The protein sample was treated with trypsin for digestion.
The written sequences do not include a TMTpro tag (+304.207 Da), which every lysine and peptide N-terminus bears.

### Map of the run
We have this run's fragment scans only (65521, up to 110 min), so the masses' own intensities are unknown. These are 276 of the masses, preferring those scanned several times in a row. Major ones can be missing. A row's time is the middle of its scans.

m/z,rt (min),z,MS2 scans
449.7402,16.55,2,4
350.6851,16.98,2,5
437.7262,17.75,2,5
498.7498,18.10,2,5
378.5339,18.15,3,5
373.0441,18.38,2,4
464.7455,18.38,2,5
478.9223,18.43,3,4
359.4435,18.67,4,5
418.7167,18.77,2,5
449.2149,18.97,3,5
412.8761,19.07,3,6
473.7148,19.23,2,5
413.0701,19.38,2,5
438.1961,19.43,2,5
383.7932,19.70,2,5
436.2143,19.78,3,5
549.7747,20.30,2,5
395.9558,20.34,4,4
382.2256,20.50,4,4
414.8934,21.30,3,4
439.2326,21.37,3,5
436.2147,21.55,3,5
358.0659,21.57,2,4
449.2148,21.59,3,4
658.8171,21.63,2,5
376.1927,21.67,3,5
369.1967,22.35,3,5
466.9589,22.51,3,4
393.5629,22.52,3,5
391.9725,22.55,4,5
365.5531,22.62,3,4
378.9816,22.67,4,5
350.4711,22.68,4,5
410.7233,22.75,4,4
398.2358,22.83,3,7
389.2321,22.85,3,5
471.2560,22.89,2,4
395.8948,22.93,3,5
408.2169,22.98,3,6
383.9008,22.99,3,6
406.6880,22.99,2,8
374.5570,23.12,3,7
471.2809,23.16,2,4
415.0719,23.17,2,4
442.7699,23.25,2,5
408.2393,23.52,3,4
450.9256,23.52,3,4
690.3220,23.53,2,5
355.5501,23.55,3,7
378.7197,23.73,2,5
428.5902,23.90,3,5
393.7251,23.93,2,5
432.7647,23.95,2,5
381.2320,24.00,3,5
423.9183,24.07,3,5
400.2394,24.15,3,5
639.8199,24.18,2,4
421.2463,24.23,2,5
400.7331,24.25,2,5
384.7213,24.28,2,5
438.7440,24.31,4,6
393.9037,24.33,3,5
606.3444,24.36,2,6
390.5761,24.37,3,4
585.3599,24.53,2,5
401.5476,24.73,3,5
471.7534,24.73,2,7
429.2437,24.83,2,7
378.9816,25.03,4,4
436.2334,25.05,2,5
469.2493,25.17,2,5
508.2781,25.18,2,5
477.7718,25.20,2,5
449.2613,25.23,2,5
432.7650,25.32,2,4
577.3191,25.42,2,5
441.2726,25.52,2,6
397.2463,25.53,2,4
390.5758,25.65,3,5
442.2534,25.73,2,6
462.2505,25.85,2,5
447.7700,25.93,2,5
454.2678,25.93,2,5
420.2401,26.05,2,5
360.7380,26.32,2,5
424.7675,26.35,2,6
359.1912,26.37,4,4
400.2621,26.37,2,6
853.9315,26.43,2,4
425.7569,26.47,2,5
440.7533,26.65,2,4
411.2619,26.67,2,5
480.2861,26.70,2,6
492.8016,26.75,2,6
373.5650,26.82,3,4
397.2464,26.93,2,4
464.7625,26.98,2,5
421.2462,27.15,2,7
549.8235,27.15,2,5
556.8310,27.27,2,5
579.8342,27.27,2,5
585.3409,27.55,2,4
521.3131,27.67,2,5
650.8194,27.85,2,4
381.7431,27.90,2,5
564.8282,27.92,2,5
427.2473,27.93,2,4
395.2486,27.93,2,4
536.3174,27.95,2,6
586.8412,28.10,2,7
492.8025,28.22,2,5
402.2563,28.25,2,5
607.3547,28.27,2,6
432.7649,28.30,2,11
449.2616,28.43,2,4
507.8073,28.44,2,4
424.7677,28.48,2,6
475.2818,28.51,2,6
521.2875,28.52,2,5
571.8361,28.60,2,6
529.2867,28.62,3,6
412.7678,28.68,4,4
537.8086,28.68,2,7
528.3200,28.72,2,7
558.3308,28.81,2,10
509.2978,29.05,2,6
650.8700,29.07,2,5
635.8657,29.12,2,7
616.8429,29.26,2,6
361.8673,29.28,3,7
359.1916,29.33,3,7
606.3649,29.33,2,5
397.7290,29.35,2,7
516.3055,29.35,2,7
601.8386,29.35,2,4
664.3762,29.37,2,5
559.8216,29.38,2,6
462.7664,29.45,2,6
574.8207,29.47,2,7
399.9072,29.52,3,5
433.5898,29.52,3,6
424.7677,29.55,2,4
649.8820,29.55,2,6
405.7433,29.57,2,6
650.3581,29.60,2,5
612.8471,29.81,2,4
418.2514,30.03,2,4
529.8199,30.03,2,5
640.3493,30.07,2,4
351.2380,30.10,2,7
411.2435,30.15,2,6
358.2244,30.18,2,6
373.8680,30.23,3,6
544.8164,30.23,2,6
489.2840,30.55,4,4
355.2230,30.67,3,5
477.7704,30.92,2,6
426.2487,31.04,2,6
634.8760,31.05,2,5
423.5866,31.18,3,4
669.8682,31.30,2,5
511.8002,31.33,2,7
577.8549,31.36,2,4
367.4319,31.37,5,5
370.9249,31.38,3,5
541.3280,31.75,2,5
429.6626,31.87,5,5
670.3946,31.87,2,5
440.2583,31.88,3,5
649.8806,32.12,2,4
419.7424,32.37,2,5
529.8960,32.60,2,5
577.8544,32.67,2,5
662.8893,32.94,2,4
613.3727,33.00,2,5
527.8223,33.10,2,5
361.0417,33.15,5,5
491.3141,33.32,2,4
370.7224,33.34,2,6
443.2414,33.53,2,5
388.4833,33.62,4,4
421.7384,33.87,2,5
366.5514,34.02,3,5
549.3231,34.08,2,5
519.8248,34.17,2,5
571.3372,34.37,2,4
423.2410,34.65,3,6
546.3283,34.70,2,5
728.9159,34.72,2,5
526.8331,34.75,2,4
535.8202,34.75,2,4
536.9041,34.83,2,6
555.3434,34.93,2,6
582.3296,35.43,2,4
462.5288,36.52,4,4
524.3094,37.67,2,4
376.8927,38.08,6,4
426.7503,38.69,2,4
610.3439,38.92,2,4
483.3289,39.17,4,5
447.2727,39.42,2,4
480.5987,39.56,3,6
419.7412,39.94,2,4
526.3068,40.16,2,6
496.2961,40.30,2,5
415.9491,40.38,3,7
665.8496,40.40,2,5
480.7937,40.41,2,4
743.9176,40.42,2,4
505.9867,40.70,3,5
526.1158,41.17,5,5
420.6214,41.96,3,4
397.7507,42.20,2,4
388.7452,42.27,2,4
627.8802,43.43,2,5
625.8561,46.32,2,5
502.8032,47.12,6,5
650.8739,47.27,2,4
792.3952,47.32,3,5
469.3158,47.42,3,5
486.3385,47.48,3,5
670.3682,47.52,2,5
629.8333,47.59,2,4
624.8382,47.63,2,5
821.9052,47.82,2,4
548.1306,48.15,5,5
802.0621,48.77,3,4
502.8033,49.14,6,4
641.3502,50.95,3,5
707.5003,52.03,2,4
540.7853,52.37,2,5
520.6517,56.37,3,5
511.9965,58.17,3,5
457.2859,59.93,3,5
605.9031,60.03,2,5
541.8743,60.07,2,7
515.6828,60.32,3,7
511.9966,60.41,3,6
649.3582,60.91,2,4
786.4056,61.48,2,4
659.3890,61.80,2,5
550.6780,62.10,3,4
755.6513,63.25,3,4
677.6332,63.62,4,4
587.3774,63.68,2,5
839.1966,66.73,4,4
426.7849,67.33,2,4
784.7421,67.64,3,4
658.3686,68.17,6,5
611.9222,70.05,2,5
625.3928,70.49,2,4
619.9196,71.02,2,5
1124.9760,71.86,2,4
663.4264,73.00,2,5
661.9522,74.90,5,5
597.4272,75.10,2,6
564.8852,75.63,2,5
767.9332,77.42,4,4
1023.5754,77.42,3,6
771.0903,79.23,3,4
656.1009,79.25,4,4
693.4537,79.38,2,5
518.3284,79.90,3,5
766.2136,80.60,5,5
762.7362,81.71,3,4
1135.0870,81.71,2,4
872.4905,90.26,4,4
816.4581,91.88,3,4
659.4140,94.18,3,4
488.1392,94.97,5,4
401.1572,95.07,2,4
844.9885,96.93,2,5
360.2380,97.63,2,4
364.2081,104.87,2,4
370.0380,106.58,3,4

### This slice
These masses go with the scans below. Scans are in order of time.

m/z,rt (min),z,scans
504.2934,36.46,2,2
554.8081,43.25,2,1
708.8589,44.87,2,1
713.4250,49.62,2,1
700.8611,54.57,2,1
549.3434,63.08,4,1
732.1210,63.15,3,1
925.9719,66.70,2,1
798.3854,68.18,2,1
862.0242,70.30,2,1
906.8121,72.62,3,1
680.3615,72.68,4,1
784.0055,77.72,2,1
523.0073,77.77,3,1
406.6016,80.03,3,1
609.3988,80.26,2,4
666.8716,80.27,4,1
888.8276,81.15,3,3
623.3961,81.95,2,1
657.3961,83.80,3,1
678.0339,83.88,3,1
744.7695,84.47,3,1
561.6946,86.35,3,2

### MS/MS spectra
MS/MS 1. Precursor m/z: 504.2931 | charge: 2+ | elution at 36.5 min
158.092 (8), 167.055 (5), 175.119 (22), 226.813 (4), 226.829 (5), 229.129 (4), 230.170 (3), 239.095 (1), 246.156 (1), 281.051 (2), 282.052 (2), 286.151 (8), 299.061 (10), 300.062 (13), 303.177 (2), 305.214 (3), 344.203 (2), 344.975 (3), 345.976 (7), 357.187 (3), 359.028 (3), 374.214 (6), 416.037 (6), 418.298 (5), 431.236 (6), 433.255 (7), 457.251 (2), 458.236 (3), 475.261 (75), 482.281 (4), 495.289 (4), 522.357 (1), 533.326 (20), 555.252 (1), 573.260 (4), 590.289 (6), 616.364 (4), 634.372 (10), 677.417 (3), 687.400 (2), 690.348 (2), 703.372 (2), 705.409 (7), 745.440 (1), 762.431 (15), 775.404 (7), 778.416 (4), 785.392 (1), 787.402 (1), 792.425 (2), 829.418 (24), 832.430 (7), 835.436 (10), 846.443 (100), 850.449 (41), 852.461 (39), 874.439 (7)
Potential peptides: {"LDTAGAR": "99%"}
Matched peaks:
* 158.092 = y1-NH3
* 175.119 = y1
* 229.129 = y2-NH3
* 246.156 = y2
* 286.151 = y3-NH3
* 303.177 = y3
* 305.214 = cleaved tag
* 357.187 = y4-NH3
* 374.214 = y4
* 418.298 = b1
* 457.251 = y5-H2O
* 458.236 = y5-NH3
* 475.261 = y5
* 495.289 = precursor-H2O++
* 533.326 = b2
* 573.260 = y6-NH3
* 590.289 = y6
* 616.364 = b3-H2O
* 634.372 = b3
* 677.417 = a4
* 687.400 = b4-H2O
* 705.409 = b4
* 762.431 = b5

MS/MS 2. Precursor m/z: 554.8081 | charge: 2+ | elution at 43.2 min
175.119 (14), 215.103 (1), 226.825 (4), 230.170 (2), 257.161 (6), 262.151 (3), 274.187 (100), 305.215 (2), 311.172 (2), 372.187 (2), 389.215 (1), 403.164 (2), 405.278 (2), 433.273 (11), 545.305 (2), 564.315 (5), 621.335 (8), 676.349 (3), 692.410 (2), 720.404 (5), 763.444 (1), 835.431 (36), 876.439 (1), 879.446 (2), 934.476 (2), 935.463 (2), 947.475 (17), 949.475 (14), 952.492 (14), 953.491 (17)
Potential peptides: {"QMGVDVR": "99%"}
Matched peaks:
* 175.119 = y1
* 215.103 = int(VD)
* 257.161 = y2-NH3
* 274.187 = y2
* 305.215 = cleaved tag
* 372.187 = y3-NH3
* 389.215 = y3
* 403.164 = int(MGVD)
* 405.278 = a1
* 433.273 = b1
* 545.305 = y5
* 564.315 = b2
* 621.335 = b3
* 676.349 = y6
* 692.410 = a4
* 720.404 = b4
* 835.431 = b5

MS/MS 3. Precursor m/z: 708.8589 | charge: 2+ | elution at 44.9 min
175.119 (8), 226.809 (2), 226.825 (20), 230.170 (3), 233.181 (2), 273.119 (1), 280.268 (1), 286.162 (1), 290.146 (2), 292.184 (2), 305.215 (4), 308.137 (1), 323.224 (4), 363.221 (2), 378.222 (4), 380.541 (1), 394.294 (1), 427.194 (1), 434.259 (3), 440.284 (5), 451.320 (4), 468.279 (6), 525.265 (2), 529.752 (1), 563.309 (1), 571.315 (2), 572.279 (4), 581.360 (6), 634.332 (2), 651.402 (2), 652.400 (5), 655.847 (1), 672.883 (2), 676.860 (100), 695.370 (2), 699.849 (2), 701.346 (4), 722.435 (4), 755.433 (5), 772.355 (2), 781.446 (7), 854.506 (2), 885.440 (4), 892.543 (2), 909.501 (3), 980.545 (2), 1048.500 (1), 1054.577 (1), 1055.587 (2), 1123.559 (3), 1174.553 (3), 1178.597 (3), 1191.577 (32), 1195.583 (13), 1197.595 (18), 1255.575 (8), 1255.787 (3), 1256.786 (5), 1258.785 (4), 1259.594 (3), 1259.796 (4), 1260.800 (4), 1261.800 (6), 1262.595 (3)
Potential peptides: {"YLAEQAM[Oxidation]DR": "90%"}
Matched peaks:
* 175.119 = y1
* 273.119 = y2-NH3
* 290.146 = y2
* 305.215 = cleaved tag
* 440.284 = a1
* 468.279 = b1
* 572.279 = y5-CH4SO
* 581.360 = b2
* 652.400 = b3
* 676.860 = precursor-CH4SO++
* 699.849 = precursor-H2O++
* 772.355 = y7-CH4SO
* 781.446 = b4
* 885.440 = y8-CH4SO
* 909.501 = b5
* 980.545 = b6
* 1178.597 = b8-CH4SO

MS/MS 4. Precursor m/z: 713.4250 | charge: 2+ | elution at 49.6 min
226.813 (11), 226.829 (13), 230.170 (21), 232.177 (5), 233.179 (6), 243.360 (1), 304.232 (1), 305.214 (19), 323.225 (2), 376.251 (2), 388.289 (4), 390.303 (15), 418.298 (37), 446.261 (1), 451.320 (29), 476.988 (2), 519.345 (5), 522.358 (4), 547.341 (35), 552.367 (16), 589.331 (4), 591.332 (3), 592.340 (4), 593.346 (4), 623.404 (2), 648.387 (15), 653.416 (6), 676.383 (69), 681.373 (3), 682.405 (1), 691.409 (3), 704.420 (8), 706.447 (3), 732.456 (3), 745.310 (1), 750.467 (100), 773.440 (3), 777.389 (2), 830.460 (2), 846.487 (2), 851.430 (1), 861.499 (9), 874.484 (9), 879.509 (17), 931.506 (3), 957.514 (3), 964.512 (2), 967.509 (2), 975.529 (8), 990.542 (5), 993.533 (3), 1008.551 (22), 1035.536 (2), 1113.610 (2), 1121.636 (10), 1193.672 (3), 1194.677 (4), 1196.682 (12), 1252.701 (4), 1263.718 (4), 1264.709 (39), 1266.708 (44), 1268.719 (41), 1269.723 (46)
Potential peptides: {"LEEPTTK": "99%"}
Matched peaks:
* 305.214 = cleaved tag
* 390.303 = a1
* 418.298 = b1
* 451.320 = y1
* 519.345 = a2
* 547.341 = b2
* 552.367 = y2
* 648.387 = a3
* 653.416 = y3
* 676.383 = b3
* 704.420 = precursor-H2O++
* 732.456 = y4-H2O
* 750.467 = y4
* 773.440 = b4
* 846.487 = a5
* 861.499 = y5-H2O
* 874.484 = b5
* 879.509 = y5
* 957.514 = b6-H2O
* 975.529 = b6
* 990.542 = y6-H2O
* 1008.551 = y6

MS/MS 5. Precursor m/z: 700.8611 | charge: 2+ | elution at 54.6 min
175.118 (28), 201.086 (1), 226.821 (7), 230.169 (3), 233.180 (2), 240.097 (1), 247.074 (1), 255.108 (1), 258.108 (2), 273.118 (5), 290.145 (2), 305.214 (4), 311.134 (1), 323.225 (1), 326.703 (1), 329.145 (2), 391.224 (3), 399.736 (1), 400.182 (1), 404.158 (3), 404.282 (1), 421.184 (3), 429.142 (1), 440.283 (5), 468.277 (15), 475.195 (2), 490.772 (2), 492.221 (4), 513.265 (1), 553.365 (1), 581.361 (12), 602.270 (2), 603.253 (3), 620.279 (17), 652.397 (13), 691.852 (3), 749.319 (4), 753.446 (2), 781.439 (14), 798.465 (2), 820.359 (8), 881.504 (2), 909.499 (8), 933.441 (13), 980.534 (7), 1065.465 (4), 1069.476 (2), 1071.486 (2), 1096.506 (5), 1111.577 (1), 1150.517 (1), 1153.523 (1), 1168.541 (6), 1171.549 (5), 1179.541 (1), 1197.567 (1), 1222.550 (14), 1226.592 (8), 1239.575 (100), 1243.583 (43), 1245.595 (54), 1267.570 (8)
Against scan 3, the neutral mass is about 16.00 Da lighter. Recurring here: that scan's b1, b2, b3, b4, b5, b6, y1 and y2.
Potential peptides: {"YLAEQAMDR": "99%"}
Matched peaks:
* 175.118 = y1
* 273.118 = y2-NH3
* 290.145 = y2
* 305.214 = cleaved tag
* 311.134 = int(AEQ-H2O)
* 329.145 = int(AEQ)
* 400.182 = int(AEQA)
* 404.158 = y3-NH3
* 421.184 = y3
* 440.283 = a1
* 468.277 = b1
* 475.195 = y4-NH3
* 492.221 = y4
* 553.365 = a2
* 581.361 = b2
* 602.270 = y5-H2O
* 603.253 = y5-NH3
* 620.279 = y5
* 652.397 = b3
* 691.852 = precursor-H2O++
* 749.319 = y6
* 753.446 = a4
* 781.439 = b4
* 820.359 = y7
* 881.504 = a5
* 909.499 = b5
* 933.441 = y8
* 980.534 = b6
* 1111.577 = b7
* 1226.592 = b8

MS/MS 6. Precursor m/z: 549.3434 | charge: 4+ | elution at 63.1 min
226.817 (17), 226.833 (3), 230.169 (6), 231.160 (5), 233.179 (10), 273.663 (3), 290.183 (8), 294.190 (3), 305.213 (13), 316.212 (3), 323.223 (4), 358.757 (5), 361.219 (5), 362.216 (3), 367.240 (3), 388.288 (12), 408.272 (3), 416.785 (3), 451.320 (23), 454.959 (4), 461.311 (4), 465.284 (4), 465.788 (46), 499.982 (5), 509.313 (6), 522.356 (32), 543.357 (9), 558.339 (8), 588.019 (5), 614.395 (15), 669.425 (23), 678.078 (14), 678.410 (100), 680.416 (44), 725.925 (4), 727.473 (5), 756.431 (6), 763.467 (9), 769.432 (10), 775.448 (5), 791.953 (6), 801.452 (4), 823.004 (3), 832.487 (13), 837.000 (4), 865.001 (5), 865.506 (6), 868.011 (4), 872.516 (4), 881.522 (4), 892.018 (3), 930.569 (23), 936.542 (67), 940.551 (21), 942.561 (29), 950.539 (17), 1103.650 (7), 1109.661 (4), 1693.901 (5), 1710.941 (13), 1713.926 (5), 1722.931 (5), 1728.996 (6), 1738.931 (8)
Potential peptides: {"RVALADKYFAK": "99%"}
Matched peaks:
* 231.160 = b1++
* 305.213 = cleaved tag
* 316.212 = b3++
* 408.272 = b5++
* 451.320 = y1
* 454.959 = b7+++
* 461.311 = b1
* 465.788 = b6++
* 509.313 = b8+++
* 522.356 = y2
* 543.357 = b2-NH3
* 558.339 = b9+++
* 614.395 = b3-NH3
* 669.425 = y3
* 725.925 = y7++
* 727.473 = b4-NH3
* 763.467 = b8++
* 832.487 = y4
* 837.000 = b9++
* 872.516 = b10++
* 930.569 = b6

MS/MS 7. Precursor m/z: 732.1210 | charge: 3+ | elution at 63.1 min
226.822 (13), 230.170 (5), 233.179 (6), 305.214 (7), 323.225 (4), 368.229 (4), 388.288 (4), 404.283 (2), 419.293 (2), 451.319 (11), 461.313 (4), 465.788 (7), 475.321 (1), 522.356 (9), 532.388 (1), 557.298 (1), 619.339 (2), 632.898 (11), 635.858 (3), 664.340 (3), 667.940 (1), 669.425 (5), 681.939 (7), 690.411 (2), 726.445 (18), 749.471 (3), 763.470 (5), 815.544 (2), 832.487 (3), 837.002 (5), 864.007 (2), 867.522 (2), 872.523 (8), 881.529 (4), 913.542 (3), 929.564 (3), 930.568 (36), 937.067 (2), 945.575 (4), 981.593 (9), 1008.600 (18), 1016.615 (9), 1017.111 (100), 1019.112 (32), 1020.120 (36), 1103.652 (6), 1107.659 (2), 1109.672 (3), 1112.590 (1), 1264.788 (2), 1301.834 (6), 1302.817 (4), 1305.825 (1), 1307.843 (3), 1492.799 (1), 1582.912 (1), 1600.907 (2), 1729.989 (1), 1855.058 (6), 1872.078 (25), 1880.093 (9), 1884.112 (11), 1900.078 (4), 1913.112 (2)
The same neutral mass as scan 6, at another charge and at about the same time. Recurring here: that scan's b6++, b8++, b9++, b10++, y1, y2, y3 and y4.
Potential peptides: {"RVALADKYFAK": "99%"}
Matched peaks:
* 305.214 = cleaved tag
* 451.319 = y1
* 461.313 = b1
* 465.788 = b6++
* 522.356 = y2
* 532.388 = a2
* 632.898 = y5++
* 669.425 = y3
* 681.939 = b7++
* 690.411 = y6++
* 726.445 = precursor-NH3+++
* 763.470 = b8++
* 815.544 = b5
* 832.487 = y4
* 837.002 = b9++
* 864.007 = b10-NH3++
* 867.522 = y10++
* 872.523 = b10++
* 913.542 = b6-NH3
* 930.568 = b6
* 1264.788 = y5

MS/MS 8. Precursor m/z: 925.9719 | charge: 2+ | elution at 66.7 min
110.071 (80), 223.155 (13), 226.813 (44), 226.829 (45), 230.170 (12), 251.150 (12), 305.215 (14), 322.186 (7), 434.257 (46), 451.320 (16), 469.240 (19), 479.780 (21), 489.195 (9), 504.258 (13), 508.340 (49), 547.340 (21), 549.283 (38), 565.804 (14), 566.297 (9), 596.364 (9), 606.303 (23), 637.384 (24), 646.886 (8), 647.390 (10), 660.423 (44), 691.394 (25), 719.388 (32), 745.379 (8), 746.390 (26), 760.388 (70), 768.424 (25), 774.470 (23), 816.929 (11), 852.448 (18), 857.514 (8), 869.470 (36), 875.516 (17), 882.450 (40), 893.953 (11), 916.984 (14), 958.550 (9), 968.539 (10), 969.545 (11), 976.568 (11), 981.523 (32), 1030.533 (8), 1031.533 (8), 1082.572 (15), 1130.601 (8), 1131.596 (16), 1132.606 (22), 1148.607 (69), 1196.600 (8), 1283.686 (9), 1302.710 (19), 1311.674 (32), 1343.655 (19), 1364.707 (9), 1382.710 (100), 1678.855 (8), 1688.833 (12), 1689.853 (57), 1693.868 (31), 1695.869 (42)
Potential peptides: {"ELINTTGDYAHIAE": "99%"}
Matched peaks:
* 110.071 = Imm-H
* 223.155 = int(HI-CO)
* 251.150 = int(HI)
* 305.215 = cleaved tag
* 322.186 = int(AHI)
* 434.257 = b1
* 469.240 = y4
* 547.340 = b2
* 660.423 = b3
* 760.388 = b11++
* 774.470 = b4
* 816.929 = b12++
* 852.448 = b13++
* 875.516 = b5
* 958.550 = b6-H2O
* 976.568 = b6
* 1130.601 = b8-H2O
* 1148.607 = b8
* 1283.686 = a9
* 1311.674 = b9
* 1364.707 = b10-H2O
* 1382.710 = b10
Apparently also in the isolation window: EDGIYVTMEGK/2 at m/z 925.50, with y1 451.320, y2 508.340, b2 549.283, b3 606.303, y3 637.384, b4 719.388, y4 768.424, y5 869.470, b5 882.450, y6 968.539, b6 981.523, b7 1082.572, y7 1131.596

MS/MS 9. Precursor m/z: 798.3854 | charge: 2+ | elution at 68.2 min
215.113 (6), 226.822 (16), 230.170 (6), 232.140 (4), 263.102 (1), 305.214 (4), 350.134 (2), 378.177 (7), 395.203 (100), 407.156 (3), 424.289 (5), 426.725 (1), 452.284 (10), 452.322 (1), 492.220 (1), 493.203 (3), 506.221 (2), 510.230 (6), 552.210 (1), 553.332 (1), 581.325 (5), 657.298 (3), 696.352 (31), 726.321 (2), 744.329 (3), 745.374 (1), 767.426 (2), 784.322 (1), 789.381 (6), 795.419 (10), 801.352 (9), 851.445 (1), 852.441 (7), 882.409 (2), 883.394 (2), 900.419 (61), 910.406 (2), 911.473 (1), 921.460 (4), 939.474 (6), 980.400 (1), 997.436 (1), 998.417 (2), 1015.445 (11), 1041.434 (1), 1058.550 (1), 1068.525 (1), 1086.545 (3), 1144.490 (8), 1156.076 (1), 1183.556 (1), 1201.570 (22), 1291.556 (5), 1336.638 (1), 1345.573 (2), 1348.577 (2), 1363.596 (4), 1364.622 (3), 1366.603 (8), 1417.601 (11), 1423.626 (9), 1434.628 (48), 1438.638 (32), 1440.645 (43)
Potential peptides: {"FQ[Deamidated]DVGSFDYGR": "99%"}
Matched peaks:
* 215.113 = y2-NH3
* 232.140 = y2
* 263.102 = int(FD)
* 305.214 = cleaved tag
* 350.134 = int(SFD)
* 378.177 = y3-NH3
* 395.203 = y3
* 407.156 = int(GSFD)
* 424.289 = a1
* 452.284 = b1
* 492.220 = y4-H2O
* 493.203 = y4-NH3
* 510.230 = y4
* 553.332 = a2
* 581.325 = b2
* 657.298 = y5
* 696.352 = b3
* 726.321 = y6-H2O
* 744.329 = y6
* 767.426 = a4
* 784.322 = y7-NH3
* 789.381 = precursor-H2O++
* 795.419 = b4
* 801.352 = y7
* 852.441 = b5
* 882.409 = y8-H2O
* 883.394 = y8-NH3
* 900.419 = y8
* 911.473 = a6
* 921.460 = b6-H2O
* 939.474 = b6
* 997.436 = y9-H2O
* 998.417 = y9-NH3
* 1015.445 = y9
* 1058.550 = a7
* 1068.525 = b7-H2O
* 1086.545 = b7
* 1144.490 = y10
* 1183.556 = b8-H2O
* 1201.570 = b8
* 1336.638 = a9
* 1364.622 = b9

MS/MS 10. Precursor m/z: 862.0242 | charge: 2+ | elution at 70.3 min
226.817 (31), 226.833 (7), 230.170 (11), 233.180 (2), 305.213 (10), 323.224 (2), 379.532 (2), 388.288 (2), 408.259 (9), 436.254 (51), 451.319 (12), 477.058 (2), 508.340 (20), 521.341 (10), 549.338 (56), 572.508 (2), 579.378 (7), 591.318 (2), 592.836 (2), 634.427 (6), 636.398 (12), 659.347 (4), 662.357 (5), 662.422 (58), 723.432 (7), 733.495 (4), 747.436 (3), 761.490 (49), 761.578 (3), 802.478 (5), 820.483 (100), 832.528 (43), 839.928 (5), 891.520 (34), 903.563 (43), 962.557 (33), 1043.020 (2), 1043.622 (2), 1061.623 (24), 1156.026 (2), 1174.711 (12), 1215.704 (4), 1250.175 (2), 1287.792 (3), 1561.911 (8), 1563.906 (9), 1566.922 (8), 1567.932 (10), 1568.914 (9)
Potential peptides: {"MIIVAAPSGAGK": "99%"}
Matched peaks:
* 305.213 = cleaved tag
* 408.259 = a1
* 436.254 = b1
* 451.319 = y1
* 508.340 = y2
* 521.341 = a2
* 549.338 = b2
* 579.378 = y3
* 634.427 = a3
* 636.398 = y4
* 662.422 = b3
* 723.432 = y5
* 733.495 = a4
* 761.490 = b4
* 802.478 = y6-H2O
* 820.483 = y6
* 832.528 = b5
* 891.520 = y7
* 903.563 = b6
* 962.557 = y8
* 1043.622 = y9-H2O
* 1061.623 = y9
* 1174.711 = y10
* 1215.704 = b10
* 1287.792 = y11

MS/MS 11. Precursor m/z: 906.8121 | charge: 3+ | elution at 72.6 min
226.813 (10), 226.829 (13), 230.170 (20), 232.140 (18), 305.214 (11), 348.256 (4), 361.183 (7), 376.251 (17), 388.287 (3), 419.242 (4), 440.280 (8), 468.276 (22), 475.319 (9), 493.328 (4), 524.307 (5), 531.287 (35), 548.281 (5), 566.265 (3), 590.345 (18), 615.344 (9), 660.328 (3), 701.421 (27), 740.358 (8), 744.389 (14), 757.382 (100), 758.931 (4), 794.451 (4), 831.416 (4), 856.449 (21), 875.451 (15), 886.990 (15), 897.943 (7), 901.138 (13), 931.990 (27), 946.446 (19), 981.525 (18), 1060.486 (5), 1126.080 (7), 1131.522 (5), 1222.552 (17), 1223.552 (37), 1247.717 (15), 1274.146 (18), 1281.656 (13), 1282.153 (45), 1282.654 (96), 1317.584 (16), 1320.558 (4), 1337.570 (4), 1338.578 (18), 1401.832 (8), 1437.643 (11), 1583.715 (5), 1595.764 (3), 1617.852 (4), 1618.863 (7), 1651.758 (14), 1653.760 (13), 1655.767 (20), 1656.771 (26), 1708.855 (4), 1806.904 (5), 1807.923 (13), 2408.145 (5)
Potential peptides: {"YFQ[Deamidated]SDNAADKLVPEGIEGR": "99%"}
Matched peaks:
* 232.140 = y2
* 305.214 = cleaved tag
* 361.183 = y3
* 440.280 = a1
* 468.276 = b1
* 531.287 = y5
* 615.344 = b2
* 660.328 = y6
* 701.421 = y10++
* 740.358 = y7-NH3
* 744.389 = b3
* 757.382 = y7
* 758.931 = y11++
* 794.451 = y12++
* 831.416 = b4
* 856.449 = y8
* 875.451 = b10++
* 886.990 = y14++
* 901.138 = precursor-NH3+++
* 931.990 = b11++
* 946.446 = b5
* 981.525 = b12++
* 1060.486 = b6
* 1126.080 = y18++
* 1131.522 = b7
* 1317.584 = b9
* 1401.832 = y10

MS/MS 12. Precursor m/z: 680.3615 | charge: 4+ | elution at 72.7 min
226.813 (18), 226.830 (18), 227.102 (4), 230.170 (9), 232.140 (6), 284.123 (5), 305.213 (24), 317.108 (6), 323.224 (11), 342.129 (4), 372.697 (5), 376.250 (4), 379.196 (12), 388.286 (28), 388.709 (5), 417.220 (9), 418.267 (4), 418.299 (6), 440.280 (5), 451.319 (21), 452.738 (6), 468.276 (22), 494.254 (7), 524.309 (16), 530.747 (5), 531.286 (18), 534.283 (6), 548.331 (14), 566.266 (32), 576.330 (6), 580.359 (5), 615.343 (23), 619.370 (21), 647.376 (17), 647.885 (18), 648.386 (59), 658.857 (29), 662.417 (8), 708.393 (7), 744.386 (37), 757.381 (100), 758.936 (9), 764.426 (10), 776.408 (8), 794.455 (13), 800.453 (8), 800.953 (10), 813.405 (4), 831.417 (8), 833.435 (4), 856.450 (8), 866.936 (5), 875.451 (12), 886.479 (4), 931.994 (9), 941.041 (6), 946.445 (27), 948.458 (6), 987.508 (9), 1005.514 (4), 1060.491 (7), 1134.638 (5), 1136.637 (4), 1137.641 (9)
Same neutral mass as scan 11, at another charge and at about the same time. The peaks in common include that scan's b10++, b11++, y2, y5, y7, y8, y11++ and y12++.
Potential peptides: {"YFQ[Deamidated]SDNAADKLVPEGIEGR": "99%"}
Matched peaks:
* 232.140 = y2
* 284.123 = int(PEG)
* 305.213 = cleaved tag
* 317.108 = int(SDN)
* 379.196 = y7++
* 440.280 = a1
* 468.276 = b1
* 531.286 = y5
* 615.343 = b2
* 619.370 = int(ADK)
* 744.386 = b3
* 757.381 = y7
* 758.936 = y11++
* 794.455 = y12++
* 813.405 = b4-H2O
* 831.417 = b4
* 856.450 = y8
* 866.936 = b10-NH3++
* 875.451 = b10++
* 931.994 = b11++
* 946.445 = b5
* 1060.491 = b6

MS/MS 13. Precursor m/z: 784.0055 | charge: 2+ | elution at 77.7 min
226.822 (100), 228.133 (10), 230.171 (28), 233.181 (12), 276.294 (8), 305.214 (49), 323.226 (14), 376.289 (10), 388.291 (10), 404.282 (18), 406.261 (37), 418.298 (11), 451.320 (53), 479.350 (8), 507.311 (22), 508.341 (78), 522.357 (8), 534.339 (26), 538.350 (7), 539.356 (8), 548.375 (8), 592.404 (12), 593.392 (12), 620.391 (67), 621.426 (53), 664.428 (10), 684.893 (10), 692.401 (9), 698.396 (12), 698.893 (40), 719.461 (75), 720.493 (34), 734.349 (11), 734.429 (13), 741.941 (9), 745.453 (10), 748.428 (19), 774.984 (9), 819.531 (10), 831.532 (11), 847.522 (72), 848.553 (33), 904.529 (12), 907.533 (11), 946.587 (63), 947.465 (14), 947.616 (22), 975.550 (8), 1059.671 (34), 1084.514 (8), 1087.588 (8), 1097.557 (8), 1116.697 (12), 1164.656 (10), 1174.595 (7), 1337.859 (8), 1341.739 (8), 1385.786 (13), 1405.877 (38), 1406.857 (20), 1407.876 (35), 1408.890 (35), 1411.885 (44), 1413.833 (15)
Potential peptides: {"TTLVQVLGK": "99%"}
Matched peaks:
* 228.133 = int(VQ)
* 305.214 = cleaved tag
* 406.261 = b1
* 451.320 = y1
* 507.311 = b2
* 508.341 = y2
* 592.404 = a3
* 620.391 = b3
* 621.426 = y3
* 719.461 = b4
* 720.493 = y4
* 819.531 = a5
* 831.532 = y5-NH3
* 847.522 = b5
* 848.553 = y5
* 946.587 = b6
* 947.616 = y6
* 1059.671 = b7
* 1116.697 = b8

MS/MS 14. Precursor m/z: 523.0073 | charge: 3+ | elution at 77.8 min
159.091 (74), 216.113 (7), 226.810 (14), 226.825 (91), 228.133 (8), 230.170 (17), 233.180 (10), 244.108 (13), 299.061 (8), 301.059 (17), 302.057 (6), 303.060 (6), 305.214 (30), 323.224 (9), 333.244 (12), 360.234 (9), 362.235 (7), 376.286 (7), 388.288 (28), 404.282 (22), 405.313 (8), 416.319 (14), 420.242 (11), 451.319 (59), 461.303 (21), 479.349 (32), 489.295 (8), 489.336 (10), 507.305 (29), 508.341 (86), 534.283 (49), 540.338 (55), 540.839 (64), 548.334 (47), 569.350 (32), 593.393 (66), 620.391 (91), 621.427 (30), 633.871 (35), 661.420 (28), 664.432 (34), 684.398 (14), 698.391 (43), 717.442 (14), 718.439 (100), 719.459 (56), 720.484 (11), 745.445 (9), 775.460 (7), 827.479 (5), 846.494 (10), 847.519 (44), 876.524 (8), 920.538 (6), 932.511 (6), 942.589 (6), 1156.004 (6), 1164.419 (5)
Same neutral mass as scan 13, at another charge and at about the same time. Shared peaks include that scan's b2, b3, b4, b5, y1, y2, y3 and y4.
Potential peptides: {"TTLVQVLGK": "99%"}
Matched peaks:
* 305.214 = cleaved tag
* 451.319 = y1
* 489.295 = b2-H2O
* 507.305 = b2
* 508.341 = y2
* 620.391 = b3
* 621.427 = y3
* 719.459 = b4
* 720.484 = y4
* 847.519 = b5

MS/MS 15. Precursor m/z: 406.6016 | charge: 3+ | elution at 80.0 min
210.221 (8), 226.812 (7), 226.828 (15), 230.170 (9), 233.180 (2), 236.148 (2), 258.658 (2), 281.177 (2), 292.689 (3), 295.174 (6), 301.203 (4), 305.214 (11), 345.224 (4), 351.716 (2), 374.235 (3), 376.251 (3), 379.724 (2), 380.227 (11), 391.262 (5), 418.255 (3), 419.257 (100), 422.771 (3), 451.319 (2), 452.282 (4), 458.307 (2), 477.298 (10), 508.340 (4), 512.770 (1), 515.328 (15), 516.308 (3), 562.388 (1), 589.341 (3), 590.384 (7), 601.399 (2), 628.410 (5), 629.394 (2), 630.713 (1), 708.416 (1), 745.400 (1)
Potential peptides: {"ATLLGLGLR": "99%"}
Matched peaks:
* 305.214 = cleaved tag
* 345.224 = y3
* 376.251 = b1
* 458.307 = y4
* 477.298 = b2
* 515.328 = y5
* 562.388 = a3
* 590.384 = b3
* 628.410 = y6

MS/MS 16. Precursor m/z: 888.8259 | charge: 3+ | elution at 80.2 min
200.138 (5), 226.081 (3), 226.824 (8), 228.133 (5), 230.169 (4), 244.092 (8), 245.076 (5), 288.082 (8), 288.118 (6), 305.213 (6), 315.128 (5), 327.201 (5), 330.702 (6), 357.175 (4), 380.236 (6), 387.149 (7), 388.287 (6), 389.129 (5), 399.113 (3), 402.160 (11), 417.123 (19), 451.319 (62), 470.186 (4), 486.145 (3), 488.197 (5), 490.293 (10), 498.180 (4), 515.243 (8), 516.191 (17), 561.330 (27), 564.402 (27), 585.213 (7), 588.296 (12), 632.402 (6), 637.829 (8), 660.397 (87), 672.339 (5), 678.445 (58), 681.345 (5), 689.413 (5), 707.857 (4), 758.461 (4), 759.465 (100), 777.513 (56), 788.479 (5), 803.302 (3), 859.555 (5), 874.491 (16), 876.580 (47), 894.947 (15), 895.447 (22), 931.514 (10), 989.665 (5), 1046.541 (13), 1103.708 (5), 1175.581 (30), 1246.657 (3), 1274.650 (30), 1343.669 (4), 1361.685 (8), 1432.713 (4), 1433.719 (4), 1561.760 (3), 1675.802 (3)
Potential peptides: {"GQAVVN[Deamidated]GDEVSAENIVVNLK": "99%"}
Matched peaks:
* 200.138 = int(NI-CO)
* 226.081 = int(EN-H2O)
* 228.133 = int(NI)
* 244.092 = int(EN)
* 245.076 = int(DE)
* 288.082 = int(N[Deamidated]GD)
* 288.118 = int(SAE)
* 305.213 = cleaved tag
* 315.128 = int(AEN)
* 327.201 = int(NIV)
* 357.175 = int(ENI)
* 387.149 = int(VN[Deamidated]GD)
* 402.160 = int(SAEN)
* 417.123 = int(N[Deamidated]GDE)
* 451.319 = y1
* 490.293 = b2
* 561.330 = b3
* 564.402 = y2
* 632.402 = a4
* 660.397 = b4
* 678.445 = y3
* 759.465 = b5
* 777.513 = y4
* 859.555 = y5-NH3
* 874.491 = b6
* 876.580 = y5
* 931.514 = b7
* 989.665 = y6
* 1046.541 = b8
* 1103.708 = y7
* 1175.581 = b9
* 1246.657 = a10
* 1274.650 = b10
* 1343.669 = b11-H2O
* 1361.685 = b11
* 1432.713 = b12
* 1433.719 = b12 isotope
* 1561.760 = b13
* 1675.802 = b14

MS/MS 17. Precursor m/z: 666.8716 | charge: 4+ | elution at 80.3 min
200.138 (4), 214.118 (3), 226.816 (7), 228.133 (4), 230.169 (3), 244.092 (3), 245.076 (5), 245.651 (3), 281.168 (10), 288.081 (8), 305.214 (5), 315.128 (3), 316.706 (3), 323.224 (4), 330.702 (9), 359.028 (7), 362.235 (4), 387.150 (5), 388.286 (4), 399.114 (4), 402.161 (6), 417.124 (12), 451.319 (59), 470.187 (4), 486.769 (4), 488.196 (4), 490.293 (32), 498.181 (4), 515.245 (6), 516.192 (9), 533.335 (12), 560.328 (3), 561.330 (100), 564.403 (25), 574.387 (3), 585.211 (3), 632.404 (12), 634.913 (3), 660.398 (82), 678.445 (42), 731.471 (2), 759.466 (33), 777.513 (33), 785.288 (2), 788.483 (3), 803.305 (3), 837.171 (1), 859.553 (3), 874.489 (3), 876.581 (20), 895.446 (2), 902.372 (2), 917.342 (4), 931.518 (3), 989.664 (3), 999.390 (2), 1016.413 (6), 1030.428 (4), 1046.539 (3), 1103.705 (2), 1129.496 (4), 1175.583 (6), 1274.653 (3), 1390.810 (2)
The same neutral mass as scan 16, at another charge and at about the same time. Recurring here: that scan's b10, y1, y2, y3, y4, y5, y6 and y7.
Potential peptides: {"GQAVVN[Deamidated]GDEVSAENIVVNLK": "99%"}
Matched peaks:
* 200.138 = int(NI-CO)
* 214.118 = int(VN)
* 228.133 = int(NI)
* 244.092 = int(EN)
* 245.076 = int(DE)
* 288.081 = int(N[Deamidated]GD)
* 305.214 = cleaved tag
* 315.128 = int(AEN)
* 362.235 = b1
* 387.150 = int(VN[Deamidated]GD)
* 402.161 = int(SAEN)
* 417.124 = int(N[Deamidated]GDE)
* 451.319 = y1
* 490.293 = b2
* 533.335 = a3
* 561.330 = b3
* 564.403 = y2
* 632.404 = a4
* 660.398 = b4
* 678.445 = y3
* 731.471 = a5
* 759.466 = b5
* 777.513 = y4
* 859.553 = y5-NH3
* 874.489 = b6
* 876.581 = y5
* 931.518 = b7
* 989.664 = y6
* 1046.539 = b8
* 1103.705 = y7
* 1175.583 = b9
* 1274.653 = b10
* 1390.810 = y10

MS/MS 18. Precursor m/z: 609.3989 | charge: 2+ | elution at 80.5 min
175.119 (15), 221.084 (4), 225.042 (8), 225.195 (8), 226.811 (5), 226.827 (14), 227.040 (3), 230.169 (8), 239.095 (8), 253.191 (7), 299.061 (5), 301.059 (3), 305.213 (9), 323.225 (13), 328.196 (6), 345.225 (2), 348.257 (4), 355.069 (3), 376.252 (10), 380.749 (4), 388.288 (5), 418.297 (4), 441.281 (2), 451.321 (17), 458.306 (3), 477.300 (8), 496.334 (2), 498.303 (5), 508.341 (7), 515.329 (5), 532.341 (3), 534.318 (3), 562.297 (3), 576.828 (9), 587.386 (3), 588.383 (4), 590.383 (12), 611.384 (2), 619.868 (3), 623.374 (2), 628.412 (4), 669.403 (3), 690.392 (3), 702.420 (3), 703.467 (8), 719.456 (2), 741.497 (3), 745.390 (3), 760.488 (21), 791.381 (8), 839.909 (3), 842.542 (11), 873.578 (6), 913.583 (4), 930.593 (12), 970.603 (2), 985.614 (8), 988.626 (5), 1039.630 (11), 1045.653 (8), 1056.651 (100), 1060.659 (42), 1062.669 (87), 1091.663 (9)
The same neutral mass as scan 15, at another charge and at about the same time. Shared peaks include scan 15's b1, b2, b3, y3, y4, y5 and y6.
Potential peptides: {"ATLLGLGLR": "99%"}
Matched peaks:
* 175.119 = y1
* 305.213 = cleaved tag
* 328.196 = y3-NH3
* 345.225 = y3
* 348.257 = a1
* 376.252 = b1
* 441.281 = y4-NH3
* 458.306 = y4
* 477.300 = b2
* 498.303 = y5-NH3
* 515.329 = y5
* 590.383 = b3
* 611.384 = y6-NH3
* 628.412 = y6
* 703.467 = b4
* 741.497 = y7
* 760.488 = b5
* 842.542 = y8
* 873.578 = b6
* 930.593 = b7

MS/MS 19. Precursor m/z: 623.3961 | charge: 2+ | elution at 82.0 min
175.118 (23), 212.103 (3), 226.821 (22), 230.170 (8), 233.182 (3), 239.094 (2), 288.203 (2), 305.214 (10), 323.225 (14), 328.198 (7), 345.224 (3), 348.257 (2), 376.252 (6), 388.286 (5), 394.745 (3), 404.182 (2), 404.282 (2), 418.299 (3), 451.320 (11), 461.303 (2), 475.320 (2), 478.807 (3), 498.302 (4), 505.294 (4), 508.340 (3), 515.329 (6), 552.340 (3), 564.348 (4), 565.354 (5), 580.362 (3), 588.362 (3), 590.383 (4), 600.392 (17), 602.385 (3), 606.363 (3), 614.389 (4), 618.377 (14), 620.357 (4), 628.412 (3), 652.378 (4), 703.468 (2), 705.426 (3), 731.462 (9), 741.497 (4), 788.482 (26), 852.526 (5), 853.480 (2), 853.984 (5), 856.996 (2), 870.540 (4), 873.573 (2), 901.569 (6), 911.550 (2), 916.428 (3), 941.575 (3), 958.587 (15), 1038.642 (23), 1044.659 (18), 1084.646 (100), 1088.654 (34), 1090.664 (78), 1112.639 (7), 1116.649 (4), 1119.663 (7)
Compared with scan 18, this peptide measures about 27.99 Da heavier. Shared peaks include that scan's b1, y1, y3, y5, y6 and y7. Shifted by that mass: scan 18's b2 to 505.294, b3 to 618.377, b4 to 731.462, b5 to 788.482, b6 to 901.569.
Potential peptides: {"AT[Formyl]LLGLGLR": "90%"}
Matched peaks:
* 175.118 = y1
* 288.203 = y2
* 305.214 = cleaved tag
* 328.198 = y3-NH3
* 345.224 = y3
* 348.257 = a1
* 376.252 = b1
* 498.302 = y5-NH3
* 505.294 = b2
* 515.329 = y5
* 590.383 = a3
* 614.389 = precursor-H2O++
* 618.377 = b3
* 628.412 = y6
* 703.468 = a4
* 731.462 = b4
* 741.497 = y7
* 788.482 = b5
* 852.526 = y8-H2O
* 870.540 = y8
* 873.573 = a6
* 901.569 = b6
* 958.587 = b7

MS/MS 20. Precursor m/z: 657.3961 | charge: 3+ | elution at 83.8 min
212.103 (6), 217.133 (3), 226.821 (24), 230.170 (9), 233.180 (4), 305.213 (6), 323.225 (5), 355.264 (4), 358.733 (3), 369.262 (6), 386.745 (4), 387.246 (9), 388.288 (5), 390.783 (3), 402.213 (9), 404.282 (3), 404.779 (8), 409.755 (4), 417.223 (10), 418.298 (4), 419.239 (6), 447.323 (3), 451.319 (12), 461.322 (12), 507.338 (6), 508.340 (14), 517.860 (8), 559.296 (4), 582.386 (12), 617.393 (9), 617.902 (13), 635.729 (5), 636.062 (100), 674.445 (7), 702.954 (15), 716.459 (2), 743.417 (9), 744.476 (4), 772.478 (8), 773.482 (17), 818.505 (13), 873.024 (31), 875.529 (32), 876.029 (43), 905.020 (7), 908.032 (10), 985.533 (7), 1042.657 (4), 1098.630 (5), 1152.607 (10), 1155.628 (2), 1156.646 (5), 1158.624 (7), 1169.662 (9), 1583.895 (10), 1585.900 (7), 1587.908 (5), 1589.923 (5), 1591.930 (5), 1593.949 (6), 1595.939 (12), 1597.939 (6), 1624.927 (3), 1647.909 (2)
Potential peptides: no peptide assigned

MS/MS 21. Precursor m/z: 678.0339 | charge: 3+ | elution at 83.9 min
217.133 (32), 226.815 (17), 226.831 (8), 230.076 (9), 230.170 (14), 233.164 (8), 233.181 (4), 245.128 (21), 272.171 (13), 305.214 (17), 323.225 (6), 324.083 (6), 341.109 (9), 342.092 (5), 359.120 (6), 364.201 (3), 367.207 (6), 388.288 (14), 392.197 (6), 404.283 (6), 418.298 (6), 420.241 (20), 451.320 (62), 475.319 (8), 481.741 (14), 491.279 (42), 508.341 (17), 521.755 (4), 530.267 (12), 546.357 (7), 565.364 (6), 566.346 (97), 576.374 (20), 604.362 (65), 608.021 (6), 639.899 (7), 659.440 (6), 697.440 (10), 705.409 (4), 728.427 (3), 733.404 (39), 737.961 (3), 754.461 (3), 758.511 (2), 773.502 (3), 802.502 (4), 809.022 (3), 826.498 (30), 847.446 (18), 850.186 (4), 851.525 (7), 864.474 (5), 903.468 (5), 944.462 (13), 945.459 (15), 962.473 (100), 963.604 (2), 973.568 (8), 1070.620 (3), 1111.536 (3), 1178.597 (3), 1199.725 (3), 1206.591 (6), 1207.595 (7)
Potential peptides: {"DALENDPFFLDK": "99%"}
Matched peaks:
* 217.133 = int(PF-CO)
* 230.076 = int(ND)
* 245.128 = int(PF)
* 305.214 = cleaved tag
* 341.109 = int(END-H2O)
* 359.120 = int(END)
* 392.197 = int(PFF)
* 420.241 = b1
* 451.320 = y1
* 491.279 = b2
* 566.346 = y2
* 604.362 = b3
* 705.409 = a4
* 733.404 = b4
* 826.498 = y4
* 847.446 = b5
* 944.462 = b6-H2O
* 962.473 = b6
* 973.568 = y5
* 1070.620 = y6
* 1178.597 = a8
* 1206.591 = b8
* 1207.595 = b8 isotope

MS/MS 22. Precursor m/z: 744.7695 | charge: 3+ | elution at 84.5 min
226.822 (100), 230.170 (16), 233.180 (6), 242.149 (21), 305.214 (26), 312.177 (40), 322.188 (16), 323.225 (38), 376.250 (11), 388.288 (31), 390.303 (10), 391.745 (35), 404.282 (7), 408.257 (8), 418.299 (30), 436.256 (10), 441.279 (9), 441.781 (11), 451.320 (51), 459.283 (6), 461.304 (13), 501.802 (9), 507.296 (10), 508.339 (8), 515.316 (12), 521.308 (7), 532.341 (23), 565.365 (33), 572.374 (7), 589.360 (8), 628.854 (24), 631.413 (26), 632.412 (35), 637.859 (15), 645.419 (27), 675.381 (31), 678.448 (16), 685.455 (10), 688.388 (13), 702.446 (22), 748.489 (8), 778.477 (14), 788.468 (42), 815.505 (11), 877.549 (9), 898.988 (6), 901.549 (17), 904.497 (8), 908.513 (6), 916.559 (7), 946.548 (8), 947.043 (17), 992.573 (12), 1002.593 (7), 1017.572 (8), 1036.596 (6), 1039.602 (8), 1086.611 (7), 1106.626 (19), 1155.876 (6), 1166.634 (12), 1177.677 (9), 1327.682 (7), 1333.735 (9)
Potential peptides: {"IGGVFVDNPLTHLNK": "99%"}
Matched peaks:
* 305.214 = cleaved tag
* 390.303 = a1
* 408.257 = y4++
* 418.299 = b1
* 451.320 = y1
* 515.316 = y6++
* 532.341 = b3
* 565.365 = y2
* 631.413 = b4
* 678.448 = y3
* 778.477 = b5
* 815.505 = y4
* 877.549 = b6
* 916.559 = y5
* 992.573 = b7
* 1106.626 = b8

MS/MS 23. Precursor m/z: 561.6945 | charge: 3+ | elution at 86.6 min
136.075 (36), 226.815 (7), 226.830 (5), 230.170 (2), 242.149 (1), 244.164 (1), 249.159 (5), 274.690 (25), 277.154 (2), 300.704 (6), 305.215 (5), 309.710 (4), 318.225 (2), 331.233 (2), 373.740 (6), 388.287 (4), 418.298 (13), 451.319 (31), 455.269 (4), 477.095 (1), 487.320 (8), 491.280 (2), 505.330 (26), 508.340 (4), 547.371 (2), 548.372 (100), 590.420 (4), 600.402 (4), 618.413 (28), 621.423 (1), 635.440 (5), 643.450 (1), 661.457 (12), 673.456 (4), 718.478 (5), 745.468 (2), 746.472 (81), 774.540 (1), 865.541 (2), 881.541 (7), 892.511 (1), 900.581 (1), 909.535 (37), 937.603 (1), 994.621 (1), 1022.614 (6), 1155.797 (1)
Potential peptides: {"LSLQYILPK": "99%"}
Matched peaks:
* 136.075 = Imm-Y
* 242.149 = int(LQ)
* 249.159 = int(YI-CO)
* 274.690 = y2++
* 277.154 = int(YI)
* 305.215 = cleaved tag
* 331.233 = y3++
* 418.298 = b1
* 451.319 = y1
* 487.320 = b2-H2O
* 505.330 = b2
* 548.372 = y2
* 590.420 = a3
* 600.402 = b3-H2O
* 618.413 = b3
* 643.450 = y3-H2O
* 661.457 = y3
* 718.478 = a4
* 746.472 = b4
* 774.540 = y4
* 881.541 = a5
* 892.511 = b5-NH3
* 909.535 = b5
* 937.603 = y5
* 994.621 = a6
* 1022.614 = b6

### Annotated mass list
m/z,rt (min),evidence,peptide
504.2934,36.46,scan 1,LDTAGAR
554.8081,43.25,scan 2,QMGVDVR
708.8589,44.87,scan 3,YLAEQAM[Oxidation]DR
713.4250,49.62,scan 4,LEEPTTK
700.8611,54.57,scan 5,YLAEQAMDR
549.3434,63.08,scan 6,RVALADKYFAK
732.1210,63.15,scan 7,RVALADKYFAK
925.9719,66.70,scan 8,ELINTTGDYAHIAE
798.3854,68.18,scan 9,FQ[Deamidated]DVGSFDYGR
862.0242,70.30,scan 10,MIIVAAPSGAGK
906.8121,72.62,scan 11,YFQ[Deamidated]SDNAADKLVPEGIEGR
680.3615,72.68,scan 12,YFQ[Deamidated]SDNAADKLVPEGIEGR
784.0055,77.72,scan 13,TTLVQVLGK
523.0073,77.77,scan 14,TTLVQVLGK
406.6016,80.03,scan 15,ATLLGLGLR
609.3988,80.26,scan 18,ATLLGLGLR
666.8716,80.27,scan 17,GQAVVN[Deamidated]GDEVSAENIVVNLK
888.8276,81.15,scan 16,GQAVVN[Deamidated]GDEVSAENIVVNLK
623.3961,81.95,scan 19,AT[Formyl]LLGLGLR
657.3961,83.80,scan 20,unknown
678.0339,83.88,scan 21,DALENDPFFLDK
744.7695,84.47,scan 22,IGGVFVDNPLTHLNK
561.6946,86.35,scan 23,LSLQYILPK